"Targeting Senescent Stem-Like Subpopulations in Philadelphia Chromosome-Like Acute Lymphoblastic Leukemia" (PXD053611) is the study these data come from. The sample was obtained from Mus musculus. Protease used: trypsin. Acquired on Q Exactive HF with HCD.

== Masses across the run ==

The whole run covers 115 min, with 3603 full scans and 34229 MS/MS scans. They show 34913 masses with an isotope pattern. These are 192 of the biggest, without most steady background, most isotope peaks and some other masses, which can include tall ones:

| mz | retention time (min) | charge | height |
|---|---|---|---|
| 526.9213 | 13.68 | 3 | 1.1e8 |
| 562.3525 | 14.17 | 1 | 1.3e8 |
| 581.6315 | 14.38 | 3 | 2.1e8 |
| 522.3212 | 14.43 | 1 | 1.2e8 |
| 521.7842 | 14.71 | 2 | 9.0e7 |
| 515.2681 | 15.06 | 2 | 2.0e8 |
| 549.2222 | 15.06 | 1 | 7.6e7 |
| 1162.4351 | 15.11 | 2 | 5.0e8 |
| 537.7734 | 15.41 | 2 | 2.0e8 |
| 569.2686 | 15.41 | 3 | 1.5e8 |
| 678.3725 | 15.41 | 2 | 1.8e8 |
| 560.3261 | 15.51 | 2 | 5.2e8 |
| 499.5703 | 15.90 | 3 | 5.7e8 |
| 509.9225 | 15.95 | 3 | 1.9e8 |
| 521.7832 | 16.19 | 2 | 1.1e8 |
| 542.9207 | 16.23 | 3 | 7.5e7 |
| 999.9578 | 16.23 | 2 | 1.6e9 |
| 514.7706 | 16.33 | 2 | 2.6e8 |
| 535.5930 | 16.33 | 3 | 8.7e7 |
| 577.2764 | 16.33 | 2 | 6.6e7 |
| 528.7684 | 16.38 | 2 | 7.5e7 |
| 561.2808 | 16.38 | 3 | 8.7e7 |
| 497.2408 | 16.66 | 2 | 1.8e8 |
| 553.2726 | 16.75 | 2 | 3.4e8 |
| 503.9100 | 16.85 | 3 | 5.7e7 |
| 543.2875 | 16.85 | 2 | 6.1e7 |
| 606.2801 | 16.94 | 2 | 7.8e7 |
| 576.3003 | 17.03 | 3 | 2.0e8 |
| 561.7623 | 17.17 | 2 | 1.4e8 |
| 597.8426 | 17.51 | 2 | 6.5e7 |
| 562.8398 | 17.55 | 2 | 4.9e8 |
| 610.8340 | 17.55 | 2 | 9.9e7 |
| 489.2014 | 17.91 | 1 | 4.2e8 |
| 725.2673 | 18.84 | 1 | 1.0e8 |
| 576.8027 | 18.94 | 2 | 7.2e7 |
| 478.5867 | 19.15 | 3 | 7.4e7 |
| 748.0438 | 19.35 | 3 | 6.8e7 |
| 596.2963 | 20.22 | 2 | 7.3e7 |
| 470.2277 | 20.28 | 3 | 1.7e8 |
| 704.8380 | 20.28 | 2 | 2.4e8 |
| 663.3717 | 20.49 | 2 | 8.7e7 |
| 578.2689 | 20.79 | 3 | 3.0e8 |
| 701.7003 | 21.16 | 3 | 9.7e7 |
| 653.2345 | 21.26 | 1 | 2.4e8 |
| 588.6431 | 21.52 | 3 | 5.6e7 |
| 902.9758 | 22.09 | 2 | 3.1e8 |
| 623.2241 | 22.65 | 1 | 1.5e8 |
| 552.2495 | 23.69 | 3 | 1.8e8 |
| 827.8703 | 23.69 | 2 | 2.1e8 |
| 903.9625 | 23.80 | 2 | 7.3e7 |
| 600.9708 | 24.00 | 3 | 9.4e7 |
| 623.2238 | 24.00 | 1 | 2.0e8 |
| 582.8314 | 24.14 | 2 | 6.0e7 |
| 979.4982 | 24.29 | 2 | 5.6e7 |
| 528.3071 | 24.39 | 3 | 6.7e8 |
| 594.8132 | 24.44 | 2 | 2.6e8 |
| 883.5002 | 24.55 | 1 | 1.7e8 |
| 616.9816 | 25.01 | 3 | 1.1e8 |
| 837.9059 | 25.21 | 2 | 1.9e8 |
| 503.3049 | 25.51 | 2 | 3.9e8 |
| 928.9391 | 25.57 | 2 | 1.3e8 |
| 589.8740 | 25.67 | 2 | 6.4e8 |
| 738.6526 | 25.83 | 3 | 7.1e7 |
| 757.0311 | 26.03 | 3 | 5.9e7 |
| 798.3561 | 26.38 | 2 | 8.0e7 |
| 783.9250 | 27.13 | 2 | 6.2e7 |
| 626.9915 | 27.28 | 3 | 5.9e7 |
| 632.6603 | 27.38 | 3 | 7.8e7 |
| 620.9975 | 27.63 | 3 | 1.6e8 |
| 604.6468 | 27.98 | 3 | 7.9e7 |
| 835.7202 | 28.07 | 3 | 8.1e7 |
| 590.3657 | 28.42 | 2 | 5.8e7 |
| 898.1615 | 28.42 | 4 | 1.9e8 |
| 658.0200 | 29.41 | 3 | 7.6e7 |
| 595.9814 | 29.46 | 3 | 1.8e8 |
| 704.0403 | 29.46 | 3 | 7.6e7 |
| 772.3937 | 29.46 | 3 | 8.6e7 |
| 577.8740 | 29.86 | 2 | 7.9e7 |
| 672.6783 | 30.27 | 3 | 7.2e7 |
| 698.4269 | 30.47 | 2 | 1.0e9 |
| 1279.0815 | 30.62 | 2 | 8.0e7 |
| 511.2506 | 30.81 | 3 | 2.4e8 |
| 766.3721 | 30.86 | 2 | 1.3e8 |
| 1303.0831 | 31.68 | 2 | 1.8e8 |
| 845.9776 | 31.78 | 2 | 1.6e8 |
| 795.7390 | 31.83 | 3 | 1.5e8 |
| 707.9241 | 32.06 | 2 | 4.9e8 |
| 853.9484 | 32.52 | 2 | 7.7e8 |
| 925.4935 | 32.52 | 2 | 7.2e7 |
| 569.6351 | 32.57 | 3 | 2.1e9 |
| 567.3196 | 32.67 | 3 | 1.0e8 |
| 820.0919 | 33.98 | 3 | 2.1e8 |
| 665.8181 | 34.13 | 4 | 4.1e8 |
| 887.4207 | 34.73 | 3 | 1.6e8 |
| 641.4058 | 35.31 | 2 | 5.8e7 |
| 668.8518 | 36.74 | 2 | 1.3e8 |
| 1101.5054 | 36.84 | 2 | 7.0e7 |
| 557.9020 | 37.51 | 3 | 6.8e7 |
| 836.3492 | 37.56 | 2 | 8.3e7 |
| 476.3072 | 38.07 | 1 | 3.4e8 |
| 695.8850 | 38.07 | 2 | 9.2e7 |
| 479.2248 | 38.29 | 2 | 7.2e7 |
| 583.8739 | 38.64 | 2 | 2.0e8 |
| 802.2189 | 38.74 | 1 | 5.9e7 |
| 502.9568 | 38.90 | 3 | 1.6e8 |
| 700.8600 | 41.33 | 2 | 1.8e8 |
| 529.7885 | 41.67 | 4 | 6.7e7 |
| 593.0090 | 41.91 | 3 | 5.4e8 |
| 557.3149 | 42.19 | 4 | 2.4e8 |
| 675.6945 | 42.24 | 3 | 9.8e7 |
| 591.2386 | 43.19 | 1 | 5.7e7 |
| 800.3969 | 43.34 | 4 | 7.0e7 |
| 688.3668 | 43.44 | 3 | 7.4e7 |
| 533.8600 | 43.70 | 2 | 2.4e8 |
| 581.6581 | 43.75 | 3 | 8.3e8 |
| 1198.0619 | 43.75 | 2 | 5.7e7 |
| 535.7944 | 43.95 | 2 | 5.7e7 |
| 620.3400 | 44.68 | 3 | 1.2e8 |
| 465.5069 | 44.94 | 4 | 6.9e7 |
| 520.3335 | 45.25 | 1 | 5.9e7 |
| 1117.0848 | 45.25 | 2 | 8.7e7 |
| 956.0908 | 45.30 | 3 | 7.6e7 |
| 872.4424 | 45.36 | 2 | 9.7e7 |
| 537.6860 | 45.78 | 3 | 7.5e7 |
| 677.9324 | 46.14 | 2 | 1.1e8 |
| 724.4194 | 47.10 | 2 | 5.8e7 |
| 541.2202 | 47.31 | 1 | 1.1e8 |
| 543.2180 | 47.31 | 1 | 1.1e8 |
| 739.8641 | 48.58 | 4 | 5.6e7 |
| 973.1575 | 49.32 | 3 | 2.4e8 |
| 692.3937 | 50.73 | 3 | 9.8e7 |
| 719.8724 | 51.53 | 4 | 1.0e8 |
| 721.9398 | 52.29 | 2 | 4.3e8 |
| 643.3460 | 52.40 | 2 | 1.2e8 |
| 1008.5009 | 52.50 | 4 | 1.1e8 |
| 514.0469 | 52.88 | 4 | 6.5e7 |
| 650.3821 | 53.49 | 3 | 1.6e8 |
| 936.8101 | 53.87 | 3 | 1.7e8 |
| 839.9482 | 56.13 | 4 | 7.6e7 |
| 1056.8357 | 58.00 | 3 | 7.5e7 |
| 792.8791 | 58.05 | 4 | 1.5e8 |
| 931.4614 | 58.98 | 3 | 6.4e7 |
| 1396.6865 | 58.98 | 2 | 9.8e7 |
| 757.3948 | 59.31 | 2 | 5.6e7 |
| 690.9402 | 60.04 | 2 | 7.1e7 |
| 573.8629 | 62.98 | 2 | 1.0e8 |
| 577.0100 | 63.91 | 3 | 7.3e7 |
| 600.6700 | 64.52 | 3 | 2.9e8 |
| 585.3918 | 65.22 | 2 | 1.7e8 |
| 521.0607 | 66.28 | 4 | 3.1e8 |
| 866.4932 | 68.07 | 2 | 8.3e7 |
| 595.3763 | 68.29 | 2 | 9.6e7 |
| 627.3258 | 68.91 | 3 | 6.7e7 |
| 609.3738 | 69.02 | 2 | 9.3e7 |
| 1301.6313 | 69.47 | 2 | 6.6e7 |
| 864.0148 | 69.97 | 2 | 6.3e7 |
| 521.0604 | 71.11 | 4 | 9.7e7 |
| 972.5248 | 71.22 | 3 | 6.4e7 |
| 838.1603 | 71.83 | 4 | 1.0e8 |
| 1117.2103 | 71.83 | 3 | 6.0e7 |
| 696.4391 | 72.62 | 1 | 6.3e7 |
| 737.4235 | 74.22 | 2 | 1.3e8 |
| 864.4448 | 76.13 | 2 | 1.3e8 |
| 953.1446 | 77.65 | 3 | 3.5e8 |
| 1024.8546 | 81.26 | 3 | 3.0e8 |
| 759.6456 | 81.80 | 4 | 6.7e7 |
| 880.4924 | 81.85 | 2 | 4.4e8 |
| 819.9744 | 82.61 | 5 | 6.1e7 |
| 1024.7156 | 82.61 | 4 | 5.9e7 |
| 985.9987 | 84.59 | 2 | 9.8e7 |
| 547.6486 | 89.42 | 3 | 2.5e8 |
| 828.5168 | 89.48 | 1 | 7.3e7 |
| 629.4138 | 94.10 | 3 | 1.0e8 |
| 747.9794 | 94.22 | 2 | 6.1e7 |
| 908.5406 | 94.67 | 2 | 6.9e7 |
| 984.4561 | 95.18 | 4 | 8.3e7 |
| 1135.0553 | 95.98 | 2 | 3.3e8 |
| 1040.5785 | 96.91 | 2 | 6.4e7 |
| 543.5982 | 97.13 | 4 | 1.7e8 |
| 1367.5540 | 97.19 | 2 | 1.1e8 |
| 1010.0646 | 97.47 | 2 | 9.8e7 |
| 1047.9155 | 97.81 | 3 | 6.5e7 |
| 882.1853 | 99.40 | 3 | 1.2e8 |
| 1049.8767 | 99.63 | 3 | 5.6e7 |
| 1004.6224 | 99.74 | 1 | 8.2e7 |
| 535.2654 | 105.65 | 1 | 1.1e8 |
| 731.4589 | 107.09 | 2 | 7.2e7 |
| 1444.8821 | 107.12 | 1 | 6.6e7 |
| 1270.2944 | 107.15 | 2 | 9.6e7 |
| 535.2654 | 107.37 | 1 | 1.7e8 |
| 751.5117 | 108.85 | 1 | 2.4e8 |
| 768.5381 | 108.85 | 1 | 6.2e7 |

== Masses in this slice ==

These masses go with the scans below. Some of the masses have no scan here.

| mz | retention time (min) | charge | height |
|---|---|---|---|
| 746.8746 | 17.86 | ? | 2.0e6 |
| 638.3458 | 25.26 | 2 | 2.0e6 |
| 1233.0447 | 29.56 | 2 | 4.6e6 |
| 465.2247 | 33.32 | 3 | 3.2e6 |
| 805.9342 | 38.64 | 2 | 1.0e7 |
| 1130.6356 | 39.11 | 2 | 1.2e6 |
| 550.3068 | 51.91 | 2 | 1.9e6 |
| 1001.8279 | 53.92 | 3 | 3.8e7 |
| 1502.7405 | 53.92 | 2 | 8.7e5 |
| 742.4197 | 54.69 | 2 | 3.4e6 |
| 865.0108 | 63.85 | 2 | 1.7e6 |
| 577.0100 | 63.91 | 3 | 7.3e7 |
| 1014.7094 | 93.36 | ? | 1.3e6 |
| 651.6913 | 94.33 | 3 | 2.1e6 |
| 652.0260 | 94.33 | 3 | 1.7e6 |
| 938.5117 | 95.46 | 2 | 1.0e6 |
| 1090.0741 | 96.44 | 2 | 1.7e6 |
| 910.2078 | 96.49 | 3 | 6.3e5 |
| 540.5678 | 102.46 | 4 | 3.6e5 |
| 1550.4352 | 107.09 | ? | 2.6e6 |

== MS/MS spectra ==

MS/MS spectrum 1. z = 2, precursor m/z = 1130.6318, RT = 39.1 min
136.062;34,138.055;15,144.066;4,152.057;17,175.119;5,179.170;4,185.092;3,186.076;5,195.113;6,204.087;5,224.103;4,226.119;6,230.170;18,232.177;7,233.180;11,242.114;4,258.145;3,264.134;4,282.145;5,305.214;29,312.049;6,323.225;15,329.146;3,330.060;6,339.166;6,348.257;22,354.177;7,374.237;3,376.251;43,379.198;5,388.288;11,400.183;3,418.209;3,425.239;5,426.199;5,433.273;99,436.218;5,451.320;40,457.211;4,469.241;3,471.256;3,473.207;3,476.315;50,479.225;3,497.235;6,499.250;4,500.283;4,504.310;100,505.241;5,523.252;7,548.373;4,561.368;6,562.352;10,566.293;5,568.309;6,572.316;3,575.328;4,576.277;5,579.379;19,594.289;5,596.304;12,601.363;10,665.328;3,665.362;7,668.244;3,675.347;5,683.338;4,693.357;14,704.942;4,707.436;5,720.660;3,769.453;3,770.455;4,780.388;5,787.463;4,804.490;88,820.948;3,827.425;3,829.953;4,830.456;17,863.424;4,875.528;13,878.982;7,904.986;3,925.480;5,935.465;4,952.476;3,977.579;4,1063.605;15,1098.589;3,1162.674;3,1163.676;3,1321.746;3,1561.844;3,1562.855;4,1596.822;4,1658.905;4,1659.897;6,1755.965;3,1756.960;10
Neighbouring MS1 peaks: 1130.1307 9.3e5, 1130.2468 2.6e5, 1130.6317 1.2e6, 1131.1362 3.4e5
Possible sequences: no confident match

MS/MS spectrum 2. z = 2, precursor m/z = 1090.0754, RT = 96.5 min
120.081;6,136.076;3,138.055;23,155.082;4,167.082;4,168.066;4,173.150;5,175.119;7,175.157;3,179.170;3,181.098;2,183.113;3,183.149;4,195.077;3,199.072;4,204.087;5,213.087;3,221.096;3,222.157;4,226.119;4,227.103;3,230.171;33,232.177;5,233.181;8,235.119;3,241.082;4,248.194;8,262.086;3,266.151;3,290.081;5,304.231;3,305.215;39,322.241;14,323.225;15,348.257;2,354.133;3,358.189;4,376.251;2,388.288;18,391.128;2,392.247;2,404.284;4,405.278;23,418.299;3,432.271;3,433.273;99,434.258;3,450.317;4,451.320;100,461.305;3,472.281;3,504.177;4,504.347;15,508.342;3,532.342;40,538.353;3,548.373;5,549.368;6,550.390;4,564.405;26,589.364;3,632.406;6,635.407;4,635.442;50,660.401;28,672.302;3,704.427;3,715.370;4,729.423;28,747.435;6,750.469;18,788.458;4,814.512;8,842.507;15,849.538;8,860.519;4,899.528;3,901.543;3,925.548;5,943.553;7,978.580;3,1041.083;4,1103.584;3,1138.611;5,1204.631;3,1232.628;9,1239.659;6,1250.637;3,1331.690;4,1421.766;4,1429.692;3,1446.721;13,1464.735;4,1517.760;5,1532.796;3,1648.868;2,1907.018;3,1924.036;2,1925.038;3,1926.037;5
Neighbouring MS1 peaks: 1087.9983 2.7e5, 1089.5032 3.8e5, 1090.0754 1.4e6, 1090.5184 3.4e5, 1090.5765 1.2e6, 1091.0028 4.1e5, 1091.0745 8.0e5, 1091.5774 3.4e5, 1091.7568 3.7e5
Possible sequences:
* [TMTpro]-QVQSLT[Phospho]C[Carbamidomethyl]EVDALK[TMTpro] 50%
* [TMTpro]-QVQS[Phospho]LTC[Carbamidomethyl]EVDALK[TMTpro] 45%
Assignments for the first candidate: {"internal-C[Carbamidomethyl]E-CO": 262.086, "internal-C[Carbamidomethyl]E": 290.081, "intact tag": 305.215, "a1": 405.278, "b1": 433.273, "y1": 451.320, "internal-C[Carbamidomethyl]EVD": 504.177, "a2": 504.347, "b2": 532.342, "y2": 564.405, "a3": 632.406, "y3": 635.442, "b3": 660.401, "b4-H2O": 729.423, "b4": 747.435, "y4": 750.469, "b5-H2O": 842.507, "y5": 849.538, "b5": 860.519, "b6-H3PO4": 943.553, "y6": 978.580, "precursor-H3PO4 2+": 1041.083, "b7-H3PO4": 1103.584, "y7": 1138.611, "b8-H3PO4": 1232.628, "b9-H3PO4": 1331.690, "y10-H3PO4": 1421.766, "b10-H3PO4": 1446.721, "b11-H3PO4": 1517.760}

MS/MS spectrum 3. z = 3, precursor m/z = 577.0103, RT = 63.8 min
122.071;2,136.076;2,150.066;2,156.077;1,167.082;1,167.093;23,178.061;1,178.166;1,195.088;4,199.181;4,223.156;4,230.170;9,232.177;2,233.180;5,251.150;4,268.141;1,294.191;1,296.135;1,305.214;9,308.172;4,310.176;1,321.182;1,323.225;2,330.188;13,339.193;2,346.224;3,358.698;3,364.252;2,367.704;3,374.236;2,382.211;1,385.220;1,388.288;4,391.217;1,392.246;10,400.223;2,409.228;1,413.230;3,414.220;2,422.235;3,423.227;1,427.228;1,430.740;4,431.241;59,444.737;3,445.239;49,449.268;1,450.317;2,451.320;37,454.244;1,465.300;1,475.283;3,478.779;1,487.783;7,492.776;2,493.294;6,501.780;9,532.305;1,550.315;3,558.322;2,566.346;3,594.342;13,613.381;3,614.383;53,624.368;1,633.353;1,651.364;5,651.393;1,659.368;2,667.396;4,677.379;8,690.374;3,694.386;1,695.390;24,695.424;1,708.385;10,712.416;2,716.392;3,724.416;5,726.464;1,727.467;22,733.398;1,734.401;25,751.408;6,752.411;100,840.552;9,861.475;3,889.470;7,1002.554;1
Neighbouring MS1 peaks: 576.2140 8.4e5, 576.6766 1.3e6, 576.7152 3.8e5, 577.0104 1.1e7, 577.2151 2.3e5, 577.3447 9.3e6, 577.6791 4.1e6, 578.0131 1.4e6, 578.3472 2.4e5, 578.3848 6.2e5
Possible sequences:
* [TMTpro]-STTTGHLIYK[TMTpro] 99%
Assignments: {"immonium Y": 136.076, "internal-GH-CO": 167.093, "internal-GH": 195.088, "internal-HL-CO": 223.156, "internal-HL": 251.150, "internal-TGH": 296.135, "intact tag": 305.214, "internal-GHL": 308.172, "a1": 364.252, "b1": 392.246, "b6 2+": 445.239, "y1": 451.320, "a2": 465.300, "b2-H2O": 475.283, "b7-H2O 2+": 492.776, "b2": 493.294, "b7 2+": 501.780, "b8 2+": 558.322, "a3": 566.346, "b3": 594.342, "y2": 614.383, "a4": 667.396, "b4-H2O": 677.379, "b4": 695.390, "a5": 724.416, "y3": 727.467, "b5-H2O": 734.401, "b5": 752.411, "y4": 840.552, "a6": 861.475, "b6": 889.470, "b7": 1002.554}

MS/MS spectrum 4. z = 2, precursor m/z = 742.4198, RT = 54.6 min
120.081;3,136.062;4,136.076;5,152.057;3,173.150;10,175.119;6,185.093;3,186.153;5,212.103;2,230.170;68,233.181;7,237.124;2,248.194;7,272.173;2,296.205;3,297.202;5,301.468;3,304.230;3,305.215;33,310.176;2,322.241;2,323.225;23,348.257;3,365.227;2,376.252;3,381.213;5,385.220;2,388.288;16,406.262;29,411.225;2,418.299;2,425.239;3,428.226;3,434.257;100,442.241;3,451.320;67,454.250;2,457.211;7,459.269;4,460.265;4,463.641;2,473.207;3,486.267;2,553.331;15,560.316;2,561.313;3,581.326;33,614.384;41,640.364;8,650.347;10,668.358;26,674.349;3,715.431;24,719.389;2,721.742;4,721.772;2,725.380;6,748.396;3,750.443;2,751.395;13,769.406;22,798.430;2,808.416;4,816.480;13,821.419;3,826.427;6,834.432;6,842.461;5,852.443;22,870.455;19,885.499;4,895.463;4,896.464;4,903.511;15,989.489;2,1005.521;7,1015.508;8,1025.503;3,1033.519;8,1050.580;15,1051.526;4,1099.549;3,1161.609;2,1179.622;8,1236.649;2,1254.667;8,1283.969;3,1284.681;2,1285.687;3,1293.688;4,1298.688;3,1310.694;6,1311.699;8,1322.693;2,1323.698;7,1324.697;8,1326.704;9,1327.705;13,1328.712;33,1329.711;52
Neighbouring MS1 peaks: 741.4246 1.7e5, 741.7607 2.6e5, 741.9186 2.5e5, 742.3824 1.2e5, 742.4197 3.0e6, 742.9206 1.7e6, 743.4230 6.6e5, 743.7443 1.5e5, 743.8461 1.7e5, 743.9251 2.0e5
Possible sequences:
* [TMTpro]-EFSTTYK[TMTpro] 99%
Assignments: {"immonium F": 120.081, "immonium Y": 136.076, "intact tag": 305.215, "a1": 406.262, "b1": 434.257, "y1": 451.320, "a2": 553.331, "b2": 581.326, "y2": 614.384, "a3": 640.364, "b3-H2O": 650.347, "b3": 668.358, "y3": 715.431, "b4-H2O": 751.395, "b4": 769.406, "y4": 816.480, "a5": 842.461, "b5-H2O": 852.443, "b5": 870.455, "y5-H2O": 885.499, "y5": 903.511, "a6": 1005.521, "b6-H2O": 1015.508, "b6": 1033.519, "y6": 1050.580}

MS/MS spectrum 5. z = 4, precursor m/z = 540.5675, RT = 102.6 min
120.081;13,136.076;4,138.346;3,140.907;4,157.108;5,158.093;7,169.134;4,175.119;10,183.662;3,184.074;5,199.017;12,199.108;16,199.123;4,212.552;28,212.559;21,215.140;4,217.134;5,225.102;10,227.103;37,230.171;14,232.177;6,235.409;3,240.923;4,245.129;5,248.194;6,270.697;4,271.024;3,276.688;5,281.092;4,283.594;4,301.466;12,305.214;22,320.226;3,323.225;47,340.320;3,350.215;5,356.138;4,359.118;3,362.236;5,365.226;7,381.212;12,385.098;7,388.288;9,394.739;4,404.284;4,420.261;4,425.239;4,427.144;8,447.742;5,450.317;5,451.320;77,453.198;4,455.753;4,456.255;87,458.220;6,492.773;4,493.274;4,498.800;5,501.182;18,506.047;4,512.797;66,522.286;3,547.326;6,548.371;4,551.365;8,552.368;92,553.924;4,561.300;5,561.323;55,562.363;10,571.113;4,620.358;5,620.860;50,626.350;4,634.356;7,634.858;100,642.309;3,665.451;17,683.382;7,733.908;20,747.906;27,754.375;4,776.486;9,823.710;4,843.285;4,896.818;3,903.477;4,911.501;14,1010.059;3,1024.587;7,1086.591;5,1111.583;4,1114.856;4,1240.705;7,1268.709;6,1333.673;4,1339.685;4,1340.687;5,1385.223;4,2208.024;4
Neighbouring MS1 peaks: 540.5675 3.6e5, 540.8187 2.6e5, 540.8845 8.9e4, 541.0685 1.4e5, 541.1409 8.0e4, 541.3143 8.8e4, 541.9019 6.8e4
Possible sequences:
* [TMTpro]-TRHPDLPFPEITK[TMTpro] 99%
Assignments: {"immonium F": 120.081, "internal-PE-CO": 199.108, "internal-IT": 215.140, "internal-PF-CO": 217.134, "internal-PE": 227.103, "internal-PF": 245.129, "y2 2+": 276.688, "intact tag": 305.214, "b3 2+": 350.215, "b5-NH3 2+": 447.742, "y1": 451.320, "b5 2+": 456.255, "b6 2+": 512.797, "y2": 552.368, "b7 2+": 561.323, "b2": 562.363, "b8-NH3 2+": 626.350, "b8 2+": 634.858, "y3": 665.451, "b9 2+": 683.382, "b10 2+": 747.906, "y4-H2O": 776.486, "b5": 911.501, "b6": 1024.587, "a8": 1240.705, "b8": 1268.709}

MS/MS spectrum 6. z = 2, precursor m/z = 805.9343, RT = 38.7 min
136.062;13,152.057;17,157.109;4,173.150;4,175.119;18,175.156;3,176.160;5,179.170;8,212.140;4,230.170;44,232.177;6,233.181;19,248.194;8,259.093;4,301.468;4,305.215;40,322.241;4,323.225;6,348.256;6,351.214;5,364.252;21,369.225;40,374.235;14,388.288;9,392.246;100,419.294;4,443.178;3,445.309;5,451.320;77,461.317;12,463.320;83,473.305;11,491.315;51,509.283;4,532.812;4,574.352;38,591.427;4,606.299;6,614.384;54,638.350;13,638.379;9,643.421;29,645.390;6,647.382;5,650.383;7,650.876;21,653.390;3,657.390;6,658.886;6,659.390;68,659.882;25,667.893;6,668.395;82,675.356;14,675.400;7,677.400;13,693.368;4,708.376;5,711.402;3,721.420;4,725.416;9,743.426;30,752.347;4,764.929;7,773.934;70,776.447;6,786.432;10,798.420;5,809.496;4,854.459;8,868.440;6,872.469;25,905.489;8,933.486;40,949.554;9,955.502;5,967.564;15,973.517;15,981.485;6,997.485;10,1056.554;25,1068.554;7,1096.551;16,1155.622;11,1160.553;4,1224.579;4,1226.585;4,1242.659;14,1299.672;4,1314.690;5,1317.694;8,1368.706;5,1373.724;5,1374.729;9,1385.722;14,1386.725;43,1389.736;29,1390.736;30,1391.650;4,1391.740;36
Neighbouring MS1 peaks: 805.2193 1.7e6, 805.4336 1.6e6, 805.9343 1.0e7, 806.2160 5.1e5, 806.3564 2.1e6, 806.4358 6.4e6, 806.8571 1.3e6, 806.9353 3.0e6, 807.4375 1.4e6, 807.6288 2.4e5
Possible sequences:
* [TMTpro]-SVM[Oxidation]TEEYK[TMTpro] 99%
Assignments: {"intact tag": 305.215, "a1": 364.252, "b1": 392.246, "y1": 451.320, "a2": 463.320, "b2-H2O": 473.305, "b2": 491.315, "b3-CH4SO": 574.352, "y2": 614.384, "b3": 638.350, "b4-CH4SO": 675.400, "y3-H2O": 725.416, "y3": 743.426, "precursor-CH4SO 2+": 773.934, "y4-H2O": 854.459, "b5": 868.440, "y4": 872.469, "b6-CH4SO": 933.486, "y5-H2O": 955.502, "y5": 973.517, "b6": 997.485, "y6-CH4SO": 1056.554, "b7-CH4SO": 1096.551, "y7-CH4SO": 1155.622, "b7": 1160.553}

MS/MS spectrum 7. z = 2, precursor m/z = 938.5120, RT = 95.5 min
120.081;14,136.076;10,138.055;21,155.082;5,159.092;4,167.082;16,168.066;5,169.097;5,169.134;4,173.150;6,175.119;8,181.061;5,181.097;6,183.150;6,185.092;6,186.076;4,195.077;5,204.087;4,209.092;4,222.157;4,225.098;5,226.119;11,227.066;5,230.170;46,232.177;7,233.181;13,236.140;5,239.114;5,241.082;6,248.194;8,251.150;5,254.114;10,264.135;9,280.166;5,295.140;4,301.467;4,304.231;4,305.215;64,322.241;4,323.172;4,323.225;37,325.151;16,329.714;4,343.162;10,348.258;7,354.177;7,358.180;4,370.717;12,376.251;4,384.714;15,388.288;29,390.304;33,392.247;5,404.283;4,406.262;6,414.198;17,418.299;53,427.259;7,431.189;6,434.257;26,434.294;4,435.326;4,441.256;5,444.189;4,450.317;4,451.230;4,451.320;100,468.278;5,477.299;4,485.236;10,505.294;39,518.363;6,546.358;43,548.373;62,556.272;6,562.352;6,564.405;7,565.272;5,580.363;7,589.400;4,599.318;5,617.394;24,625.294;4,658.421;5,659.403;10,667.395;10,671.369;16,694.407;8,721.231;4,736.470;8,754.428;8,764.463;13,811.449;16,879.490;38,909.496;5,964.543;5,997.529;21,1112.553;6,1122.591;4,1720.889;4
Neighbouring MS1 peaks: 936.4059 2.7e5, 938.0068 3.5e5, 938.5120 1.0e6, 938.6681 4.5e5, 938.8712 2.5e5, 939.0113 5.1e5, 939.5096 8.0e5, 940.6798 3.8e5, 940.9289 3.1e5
Possible sequences:
* [TMTpro]-LQAFDWGSSEK[TMTpro] 99%
Assignments: {"immonium F": 120.081, "immonium W": 159.092, "intact tag": 305.215, "a1": 390.304, "b1": 418.299, "y1-NH3": 434.294, "y1": 451.320, "a2": 518.363, "b2": 546.358, "y2-H2O": 562.352, "y2": 580.363, "a3": 589.400, "b3": 617.394, "y3": 667.395, "a4": 736.470, "y4": 754.428, "b4": 764.463, "y5": 811.449, "b5": 879.490, "y6": 997.529, "y7": 1112.553, "b7": 1122.591}

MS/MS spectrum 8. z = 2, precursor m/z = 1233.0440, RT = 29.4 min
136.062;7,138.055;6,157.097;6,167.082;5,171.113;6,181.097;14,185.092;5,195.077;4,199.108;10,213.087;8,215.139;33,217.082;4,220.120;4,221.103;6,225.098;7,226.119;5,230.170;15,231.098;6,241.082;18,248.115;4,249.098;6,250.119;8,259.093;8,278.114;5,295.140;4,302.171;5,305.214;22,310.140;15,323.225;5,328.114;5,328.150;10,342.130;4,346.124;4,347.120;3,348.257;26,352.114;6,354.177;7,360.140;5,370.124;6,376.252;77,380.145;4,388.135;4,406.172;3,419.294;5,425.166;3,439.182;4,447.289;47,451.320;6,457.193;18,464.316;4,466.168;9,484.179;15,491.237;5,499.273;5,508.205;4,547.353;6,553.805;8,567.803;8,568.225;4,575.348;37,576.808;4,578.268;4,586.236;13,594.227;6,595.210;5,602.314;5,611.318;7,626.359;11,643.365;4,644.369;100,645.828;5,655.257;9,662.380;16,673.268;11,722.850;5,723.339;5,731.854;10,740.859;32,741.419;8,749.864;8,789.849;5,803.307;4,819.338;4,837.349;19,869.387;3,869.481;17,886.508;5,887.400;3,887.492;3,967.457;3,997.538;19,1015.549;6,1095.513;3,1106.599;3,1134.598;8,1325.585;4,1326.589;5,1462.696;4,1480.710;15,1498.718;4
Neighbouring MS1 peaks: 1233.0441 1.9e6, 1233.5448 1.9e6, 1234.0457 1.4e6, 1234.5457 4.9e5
Possible sequences:
* [TMTpro]-AAQS[Phospho]PQQHSSGDPTEEESPV 90%
* [TMTpro]-AAQSPQQHS[Phospho]SGDPTEEESPV 10%
Assignments for the first candidate: {"internal-SP-CO": 157.097, "internal-SP-H2O": 167.082, "internal-PT-CO": 171.113, "internal-PT-H2O": 181.097, "internal-SP": 185.092, "internal-PT": 199.108, "internal-DP": 213.087, "y2": 215.139, "internal-ES": 217.082, "internal-HS": 225.098, "internal-PQ": 226.119, "internal-TE": 231.098, "internal-EE-H2O": 241.082, "internal-EE": 259.093, "y3": 302.171, "intact tag": 305.214, "internal-PTE-H2O": 310.140, "internal-EES-H2O": 328.114, "internal-PTE": 328.150, "internal-TEE-H2O": 342.130, "internal-EES": 346.124, "internal-SSGD": 347.120, "a1": 348.257, "internal-PQQ": 354.177, "internal-TEE": 360.140, "internal-EEE-H2O": 370.124, "b1": 376.252, "internal-EEE": 388.135, "a2": 419.294, "b2": 447.289, "internal-PTEE": 457.193, "internal-PQQH": 491.237, "a3": 547.353, "b3": 575.348, "internal-PQQHS": 578.268, "internal-PTEEE": 586.236, "b4-H3PO4": 644.369, "internal-PTEEES": 673.268, "b12-H3PO4 2+": 740.859, "b5-H3PO4": 741.419, "b12 2+": 789.849, "y8-H2O": 869.387, "b6-H3PO4": 869.481, "y8": 887.400, "b6": 967.457, "b7-H3PO4": 997.538, "b7": 1095.513, "b8-H3PO4": 1134.598, "b12-H3PO4": 1480.710}

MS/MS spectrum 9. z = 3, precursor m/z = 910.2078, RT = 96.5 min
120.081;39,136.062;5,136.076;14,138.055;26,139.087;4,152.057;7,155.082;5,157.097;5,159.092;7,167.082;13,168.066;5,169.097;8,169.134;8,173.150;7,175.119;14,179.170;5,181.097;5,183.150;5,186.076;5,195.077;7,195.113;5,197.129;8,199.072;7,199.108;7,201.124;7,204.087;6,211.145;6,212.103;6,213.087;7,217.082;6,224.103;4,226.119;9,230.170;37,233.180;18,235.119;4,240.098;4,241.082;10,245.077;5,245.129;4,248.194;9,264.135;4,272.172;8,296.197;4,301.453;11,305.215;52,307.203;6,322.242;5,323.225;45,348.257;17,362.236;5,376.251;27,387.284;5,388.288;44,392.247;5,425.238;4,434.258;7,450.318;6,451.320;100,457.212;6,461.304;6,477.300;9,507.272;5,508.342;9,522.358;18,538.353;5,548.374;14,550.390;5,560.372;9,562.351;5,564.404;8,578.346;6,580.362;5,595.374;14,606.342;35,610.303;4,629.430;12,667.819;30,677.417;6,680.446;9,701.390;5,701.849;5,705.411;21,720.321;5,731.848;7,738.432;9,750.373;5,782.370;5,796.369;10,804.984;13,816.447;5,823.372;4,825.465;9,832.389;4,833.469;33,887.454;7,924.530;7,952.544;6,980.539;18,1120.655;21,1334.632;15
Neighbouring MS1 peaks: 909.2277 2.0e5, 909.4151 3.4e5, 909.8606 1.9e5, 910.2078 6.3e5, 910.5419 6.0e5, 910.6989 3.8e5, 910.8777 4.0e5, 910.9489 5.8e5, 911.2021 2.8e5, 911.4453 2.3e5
Possible sequences:
* [TMTpro]-ATEVQFPVK[TMTpro]PVVSSEAK[TMTpro] 99%
Assignments: {"immonium F": 120.081, "internal-PVV": 296.197, "intact tag": 305.215, "a1": 348.257, "b1": 376.251, "y1": 451.320, "b2": 477.300, "y2": 522.358, "a3": 578.346, "b3": 606.342, "internal-PVK[TMTpro]": 629.430, "a4": 677.417, "b4": 705.411, "y4": 738.432, "b9 2+": 804.984, "b5-NH3": 816.447, "y5": 825.465, "b5": 833.469, "y6": 924.530, "a6": 952.544, "b6": 980.539, "y8": 1120.655}

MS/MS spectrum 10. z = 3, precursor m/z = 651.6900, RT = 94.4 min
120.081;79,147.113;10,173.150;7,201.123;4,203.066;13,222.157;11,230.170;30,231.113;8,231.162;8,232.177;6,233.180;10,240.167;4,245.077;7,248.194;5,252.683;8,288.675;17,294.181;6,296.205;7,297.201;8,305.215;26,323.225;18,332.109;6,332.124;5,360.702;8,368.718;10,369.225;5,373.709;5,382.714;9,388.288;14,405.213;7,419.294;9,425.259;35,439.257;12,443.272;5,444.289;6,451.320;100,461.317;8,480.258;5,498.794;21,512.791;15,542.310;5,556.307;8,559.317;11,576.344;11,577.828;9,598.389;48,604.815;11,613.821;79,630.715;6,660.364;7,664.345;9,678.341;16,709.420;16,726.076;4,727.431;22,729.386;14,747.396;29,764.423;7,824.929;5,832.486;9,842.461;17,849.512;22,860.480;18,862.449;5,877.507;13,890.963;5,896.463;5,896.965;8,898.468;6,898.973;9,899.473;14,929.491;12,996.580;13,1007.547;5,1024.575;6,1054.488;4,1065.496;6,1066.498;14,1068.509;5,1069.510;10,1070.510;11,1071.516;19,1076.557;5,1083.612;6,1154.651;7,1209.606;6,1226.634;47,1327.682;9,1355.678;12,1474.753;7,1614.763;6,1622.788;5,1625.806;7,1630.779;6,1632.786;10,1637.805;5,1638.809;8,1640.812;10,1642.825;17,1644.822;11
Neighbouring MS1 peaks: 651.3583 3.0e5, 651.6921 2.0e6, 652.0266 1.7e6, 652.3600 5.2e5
Possible sequences:
* [TMTpro]-RDTSLFSDEFK[TMTpro] 99%
Assignments: {"immonium F": 120.081, "internal-SL": 201.123, "internal-SD": 203.066, "b1 2+": 231.162, "internal-DE": 245.077, "b2 2+": 288.675, "intact tag": 305.215, "internal-SDE": 332.109, "b4-H2O 2+": 373.709, "b4 2+": 382.714, "b5 2+": 439.257, "y1": 451.320, "b1": 461.317, "b6 2+": 512.791, "b7 2+": 556.307, "b2-NH3": 559.317, "b2": 576.344, "y2": 598.389, "b8-H2O 2+": 604.815, "b8 2+": 613.821, "b3-NH3": 660.364, "b9 2+": 678.341, "y3-H2O": 709.420, "y3": 727.431, "b4-NH3": 747.396, "b4": 764.423, "y4": 842.461, "a5": 849.512, "b5-NH3": 860.480, "b5": 877.507, "y5": 929.491, "a6": 996.580, "b6-NH3": 1007.547, "b6": 1024.575, "y6": 1076.557, "b8-NH3": 1209.606, "b8": 1226.634, "a9": 1327.682, "b9": 1355.678}

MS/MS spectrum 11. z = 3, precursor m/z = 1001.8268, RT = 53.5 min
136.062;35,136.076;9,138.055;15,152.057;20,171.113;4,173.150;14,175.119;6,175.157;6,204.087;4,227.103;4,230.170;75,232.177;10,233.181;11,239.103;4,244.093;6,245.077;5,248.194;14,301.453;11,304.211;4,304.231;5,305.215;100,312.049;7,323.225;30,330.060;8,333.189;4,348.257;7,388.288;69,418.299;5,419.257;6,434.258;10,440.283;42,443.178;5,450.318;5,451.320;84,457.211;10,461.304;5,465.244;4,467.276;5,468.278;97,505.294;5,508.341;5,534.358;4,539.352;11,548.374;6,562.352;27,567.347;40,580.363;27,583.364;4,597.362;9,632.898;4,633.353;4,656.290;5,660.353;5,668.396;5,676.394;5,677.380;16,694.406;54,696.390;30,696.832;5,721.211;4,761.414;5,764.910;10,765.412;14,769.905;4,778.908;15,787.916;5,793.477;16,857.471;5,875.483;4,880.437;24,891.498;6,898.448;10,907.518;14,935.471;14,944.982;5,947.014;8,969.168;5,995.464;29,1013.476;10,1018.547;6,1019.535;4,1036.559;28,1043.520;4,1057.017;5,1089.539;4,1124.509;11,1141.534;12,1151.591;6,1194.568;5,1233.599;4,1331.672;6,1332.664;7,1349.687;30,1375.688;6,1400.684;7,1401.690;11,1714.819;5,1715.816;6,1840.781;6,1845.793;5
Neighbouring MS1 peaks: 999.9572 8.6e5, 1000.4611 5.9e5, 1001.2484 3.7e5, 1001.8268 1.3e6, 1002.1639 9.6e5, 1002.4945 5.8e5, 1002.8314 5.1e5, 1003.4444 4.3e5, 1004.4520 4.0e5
Possible sequences:
* [TMTpro]-YVES[Phospho]DDEK[TMTpro]PTDENVNEK[TMTpro] 99%
Assignments: {"immonium Y": 136.076, "internal-EN": 244.093, "internal-DE": 245.077, "intact tag": 305.215, "a1": 440.283, "internal-PTDE": 443.178, "y1": 451.320, "b1": 468.278, "a2": 539.352, "y2-H2O": 562.352, "b2": 567.347, "y2": 580.363, "internal-PTDENV": 656.290, "a3": 668.396, "y3-H2O": 676.394, "y3-NH3": 677.380, "y3": 694.406, "b3": 696.390, "b4-H3PO4": 765.412, "b8-H3PO4 2+": 778.908, "y4": 793.477, "b5-H3PO4": 880.437, "y10 2+": 891.498, "y5": 907.518, "b11-H3PO4 2+": 935.471, "y11-H2O 2+": 947.014, "precursor-H3PO4 3+": 969.168, "b6-H3PO4": 995.464, "y6-H2O": 1018.547, "y6-NH3": 1019.535, "y6": 1036.559, "b13-H3PO4 2+": 1057.017, "b7-H3PO4": 1124.509, "y7": 1151.591, "y9-H2O": 1331.672, "y9-NH3": 1332.664, "y9": 1349.687}

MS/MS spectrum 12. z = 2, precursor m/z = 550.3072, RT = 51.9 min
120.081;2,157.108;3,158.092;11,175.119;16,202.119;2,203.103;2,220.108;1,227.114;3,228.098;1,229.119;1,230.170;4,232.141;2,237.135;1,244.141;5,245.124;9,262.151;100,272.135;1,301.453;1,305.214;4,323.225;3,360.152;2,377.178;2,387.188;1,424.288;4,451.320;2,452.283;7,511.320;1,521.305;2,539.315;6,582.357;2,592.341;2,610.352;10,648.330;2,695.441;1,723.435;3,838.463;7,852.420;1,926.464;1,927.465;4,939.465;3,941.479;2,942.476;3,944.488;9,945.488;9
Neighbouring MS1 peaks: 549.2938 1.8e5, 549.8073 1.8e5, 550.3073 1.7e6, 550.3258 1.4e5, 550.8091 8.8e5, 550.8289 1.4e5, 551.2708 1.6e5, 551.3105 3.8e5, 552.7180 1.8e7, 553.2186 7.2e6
Possible sequences:
* [TMTpro]-FSALDSR 99%
Assignments: {"immonium F": 120.081, "y1-H2O": 157.108, "y1-NH3": 158.092, "y1": 175.119, "internal-LD": 229.119, "y2-H2O": 244.141, "y2-NH3": 245.124, "y2": 262.151, "intact tag": 305.214, "y3-NH3": 360.152, "y3": 377.178, "internal-SALD": 387.188, "a1": 424.288, "b1": 452.283, "a2": 511.320, "b2-H2O": 521.305, "b2": 539.315, "a3": 582.357, "b3-H2O": 592.341, "b3": 610.352, "y6": 648.330, "a4": 695.441, "b4": 723.435, "b5": 838.463}

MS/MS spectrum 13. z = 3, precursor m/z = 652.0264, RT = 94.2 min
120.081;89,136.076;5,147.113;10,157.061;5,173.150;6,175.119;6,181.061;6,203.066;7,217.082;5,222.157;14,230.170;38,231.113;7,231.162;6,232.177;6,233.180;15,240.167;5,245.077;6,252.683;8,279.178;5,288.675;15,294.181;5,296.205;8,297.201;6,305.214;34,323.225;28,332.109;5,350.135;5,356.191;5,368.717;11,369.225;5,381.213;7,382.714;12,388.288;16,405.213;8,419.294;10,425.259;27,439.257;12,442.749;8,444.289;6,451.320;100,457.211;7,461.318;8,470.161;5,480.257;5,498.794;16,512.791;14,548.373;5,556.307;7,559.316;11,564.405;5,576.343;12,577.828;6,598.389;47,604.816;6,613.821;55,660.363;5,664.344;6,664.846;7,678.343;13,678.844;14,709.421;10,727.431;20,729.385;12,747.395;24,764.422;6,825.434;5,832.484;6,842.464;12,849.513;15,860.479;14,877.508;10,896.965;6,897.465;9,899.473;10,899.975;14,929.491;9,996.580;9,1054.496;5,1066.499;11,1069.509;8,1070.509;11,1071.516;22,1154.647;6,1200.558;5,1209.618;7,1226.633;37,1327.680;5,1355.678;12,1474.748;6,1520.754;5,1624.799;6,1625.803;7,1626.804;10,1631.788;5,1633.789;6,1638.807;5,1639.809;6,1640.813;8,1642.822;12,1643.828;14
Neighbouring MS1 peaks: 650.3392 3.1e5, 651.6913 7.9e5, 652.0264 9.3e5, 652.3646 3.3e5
Possible sequences:
* [TMTpro]-RDTSLFSDEFK[TMTpro] via the M+1 peak 99%
Assignments: {"immonium F": 120.081, "internal-SD": 203.066, "internal-DT": 217.082, "b1 2+": 231.162, "internal-DE": 245.077, "b2 2+": 288.675, "intact tag": 305.214, "internal-SDE": 332.109, "internal-FSD": 350.135, "b4 2+": 382.714, "b5 2+": 439.257, "y1": 451.320, "b1": 461.318, "b6 2+": 512.791, "b7 2+": 556.307, "b2-NH3": 559.316, "b2": 576.343, "y2": 598.389, "b8-H2O 2+": 604.816, "b8 2+": 613.821, "b3-NH3": 660.363, "b9 2+": 678.343, "b9 2+ M+1": 678.844, "y3-H2O": 709.421, "y3": 727.431, "b4-NH3": 747.395, "b4": 764.422, "y4-NH3": 825.434, "y4": 842.464, "a5": 849.513, "b5-NH3": 860.479, "b5": 877.508, "y5": 929.491, "b8-NH3": 1209.618, "b8": 1226.633, "a9": 1327.680, "b9": 1355.678, "y10-H2O": 1474.748}

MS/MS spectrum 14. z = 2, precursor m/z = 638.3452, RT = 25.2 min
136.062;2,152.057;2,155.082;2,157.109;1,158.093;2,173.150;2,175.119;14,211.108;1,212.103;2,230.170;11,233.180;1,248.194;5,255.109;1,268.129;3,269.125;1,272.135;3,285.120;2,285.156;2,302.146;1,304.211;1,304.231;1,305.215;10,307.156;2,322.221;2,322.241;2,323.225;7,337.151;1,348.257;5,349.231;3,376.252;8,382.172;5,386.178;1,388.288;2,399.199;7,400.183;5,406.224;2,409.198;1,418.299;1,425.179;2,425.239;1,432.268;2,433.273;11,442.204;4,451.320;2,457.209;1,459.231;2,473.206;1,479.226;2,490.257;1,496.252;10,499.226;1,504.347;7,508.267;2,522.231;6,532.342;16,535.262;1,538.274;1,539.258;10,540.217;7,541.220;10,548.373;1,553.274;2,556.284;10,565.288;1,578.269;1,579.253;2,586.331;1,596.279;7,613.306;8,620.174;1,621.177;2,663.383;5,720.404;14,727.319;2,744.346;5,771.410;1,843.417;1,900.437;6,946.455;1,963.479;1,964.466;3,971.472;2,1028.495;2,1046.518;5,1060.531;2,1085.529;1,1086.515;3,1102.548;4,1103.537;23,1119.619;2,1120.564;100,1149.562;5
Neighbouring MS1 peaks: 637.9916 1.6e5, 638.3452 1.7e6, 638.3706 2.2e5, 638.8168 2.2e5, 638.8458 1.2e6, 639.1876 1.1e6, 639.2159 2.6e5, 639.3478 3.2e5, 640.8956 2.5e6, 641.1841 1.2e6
Possible sequences:
* [TMTpro]-AGVMGPP[Oxidation]GNR 75%
Assignments: {"y1-H2O": 157.109, "y1-NH3": 158.093, "y1": 175.119, "internal-GPP[Oxidation]": 268.129, "y2-NH3": 272.135, "internal-P[Oxidation]GN": 285.120, "intact tag": 305.215, "y6 2+": 307.156, "a1": 348.257, "b1": 376.252, "internal-PP[Oxidation]GN": 382.172, "b2": 433.273, "y4-NH3": 442.204, "y4": 459.231, "a3": 504.347, "b3": 532.342, "y5-NH3": 539.258, "y5": 556.284, "y6-NH3": 596.279, "y6": 613.306, "b4": 663.383, "b5": 720.404, "y7-NH3": 727.319, "y7": 744.346, "y8": 843.417, "y9": 900.437}

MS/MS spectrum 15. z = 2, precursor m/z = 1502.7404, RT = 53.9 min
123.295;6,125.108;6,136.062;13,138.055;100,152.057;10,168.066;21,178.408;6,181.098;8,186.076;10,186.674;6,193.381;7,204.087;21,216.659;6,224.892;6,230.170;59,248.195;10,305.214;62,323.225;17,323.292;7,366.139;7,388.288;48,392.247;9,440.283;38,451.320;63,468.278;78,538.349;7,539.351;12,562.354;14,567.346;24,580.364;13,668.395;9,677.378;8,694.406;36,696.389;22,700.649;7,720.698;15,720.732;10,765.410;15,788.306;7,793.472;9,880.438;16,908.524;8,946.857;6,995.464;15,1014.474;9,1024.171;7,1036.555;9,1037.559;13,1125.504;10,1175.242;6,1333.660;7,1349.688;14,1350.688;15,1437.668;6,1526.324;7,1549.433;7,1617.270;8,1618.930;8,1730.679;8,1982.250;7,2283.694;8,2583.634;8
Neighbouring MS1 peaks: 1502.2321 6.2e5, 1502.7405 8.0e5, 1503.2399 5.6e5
Possible sequences:
* [TMTpro]-YVES[Phospho]DDEK[TMTpro]PTDENVNEK[TMTpro] via the M+1 peak 99%
Assignments: {"intact tag": 305.214, "a1": 440.283, "y1": 451.320, "b1": 468.278, "a2": 539.351, "y2-H2O": 562.354, "b2": 567.346, "y2": 580.364, "a3": 668.395, "y3-NH3": 677.378, "y3": 694.406, "b3": 696.389, "b4-H3PO4": 765.410, "y4": 793.472, "b5-H3PO4": 880.438, "b6-H3PO4": 995.464, "y6": 1036.555, "y6 M+1": 1037.559, "y9": 1349.688, "y9 M+1": 1350.688}

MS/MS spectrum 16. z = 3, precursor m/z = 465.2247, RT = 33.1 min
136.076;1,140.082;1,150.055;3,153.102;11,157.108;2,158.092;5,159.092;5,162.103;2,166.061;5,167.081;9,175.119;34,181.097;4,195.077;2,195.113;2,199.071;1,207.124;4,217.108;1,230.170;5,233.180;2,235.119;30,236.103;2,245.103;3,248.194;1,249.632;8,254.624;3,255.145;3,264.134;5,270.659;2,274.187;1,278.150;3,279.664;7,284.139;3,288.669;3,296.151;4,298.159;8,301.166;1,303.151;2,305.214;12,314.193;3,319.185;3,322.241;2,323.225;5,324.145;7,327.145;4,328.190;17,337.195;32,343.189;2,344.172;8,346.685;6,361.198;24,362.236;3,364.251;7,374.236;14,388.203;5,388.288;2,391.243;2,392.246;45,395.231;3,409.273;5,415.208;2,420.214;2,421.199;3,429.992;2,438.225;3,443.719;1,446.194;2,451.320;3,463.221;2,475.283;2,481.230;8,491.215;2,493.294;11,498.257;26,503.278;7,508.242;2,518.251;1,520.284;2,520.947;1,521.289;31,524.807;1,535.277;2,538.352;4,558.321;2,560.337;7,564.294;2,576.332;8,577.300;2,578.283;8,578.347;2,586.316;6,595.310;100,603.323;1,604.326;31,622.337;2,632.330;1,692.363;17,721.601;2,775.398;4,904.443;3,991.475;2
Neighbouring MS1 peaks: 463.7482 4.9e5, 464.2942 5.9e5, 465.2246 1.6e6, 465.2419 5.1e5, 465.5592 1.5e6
Possible sequences:
* [TMTpro]-SET[Phospho]PPHWR 99%
Assignments: {"y1-H2O": 157.108, "y1-NH3": 158.092, "immonium W": 159.092, "y1": 175.119, "internal-PP": 195.113, "internal-PH-CO": 207.124, "internal-PH": 235.119, "y3 2+": 249.632, "internal-HW-CO": 296.151, "y4 2+": 298.159, "intact tag": 305.214, "internal-HW": 324.145, "y2-H2O": 343.189, "y2-NH3": 344.172, "y5 2+": 346.685, "y2": 361.198, "a1": 364.251, "y6-H3PO4 2+": 388.203, "b1": 392.246, "internal-PHW": 421.199, "y3-NH3": 481.230, "a2": 493.294, "y3": 498.257, "b2-H2O": 503.278, "internal-PPHW": 518.251, "b2": 521.289, "y4-H2O": 577.300, "y4-NH3": 578.283, "y4": 595.310, "b3-H3PO4": 604.326, "y5": 692.363, "y6-H3PO4": 775.398, "y7-H3PO4": 904.443}

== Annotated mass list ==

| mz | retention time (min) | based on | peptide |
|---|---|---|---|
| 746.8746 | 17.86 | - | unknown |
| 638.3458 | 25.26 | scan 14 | [TMTpro]-AGVMGPP[Oxidation]GNR (uncertain) |
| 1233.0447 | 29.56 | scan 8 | [TMTpro]-AAQS[Phospho]PQQHSSGDPTEEESPV (site uncertain) |
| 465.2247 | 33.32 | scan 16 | [TMTpro]-SET[Phospho]PPHWR |
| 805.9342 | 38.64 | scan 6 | [TMTpro]-SVM[Oxidation]TEEYK[TMTpro] |
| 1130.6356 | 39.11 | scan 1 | unknown |
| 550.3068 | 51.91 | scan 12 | [TMTpro]-FSALDSR |
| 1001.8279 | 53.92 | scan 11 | [TMTpro]-YVES[Phospho]DDEK[TMTpro]PTDENVNEK[TMTpro] |
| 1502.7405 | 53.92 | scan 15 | [TMTpro]-YVES[Phospho]DDEK[TMTpro]PTDENVNEK[TMTpro] via the M+1 peak |
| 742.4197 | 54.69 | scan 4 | [TMTpro]-EFSTTYK[TMTpro] |
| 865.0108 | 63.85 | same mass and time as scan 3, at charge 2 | [TMTpro]-STTTGHLIYK[TMTpro] |
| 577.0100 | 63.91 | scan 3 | [TMTpro]-STTTGHLIYK[TMTpro] |
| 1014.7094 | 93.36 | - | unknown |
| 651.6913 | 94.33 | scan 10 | [TMTpro]-RDTSLFSDEFK[TMTpro] |
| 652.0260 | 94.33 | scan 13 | [TMTpro]-RDTSLFSDEFK[TMTpro] via the M+1 peak |
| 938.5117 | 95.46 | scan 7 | [TMTpro]-LQAFDWGSSEK[TMTpro] |
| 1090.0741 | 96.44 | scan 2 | [TMTpro]-QVQSLT[Phospho]C[Carbamidomethyl]EVDALK[TMTpro] (site uncertain) |
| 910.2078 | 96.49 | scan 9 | [TMTpro]-ATEVQFPVK[TMTpro]PVVSSEAK[TMTpro] |
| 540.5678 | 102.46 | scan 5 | [TMTpro]-TRHPDLPFPEITK[TMTpro] |
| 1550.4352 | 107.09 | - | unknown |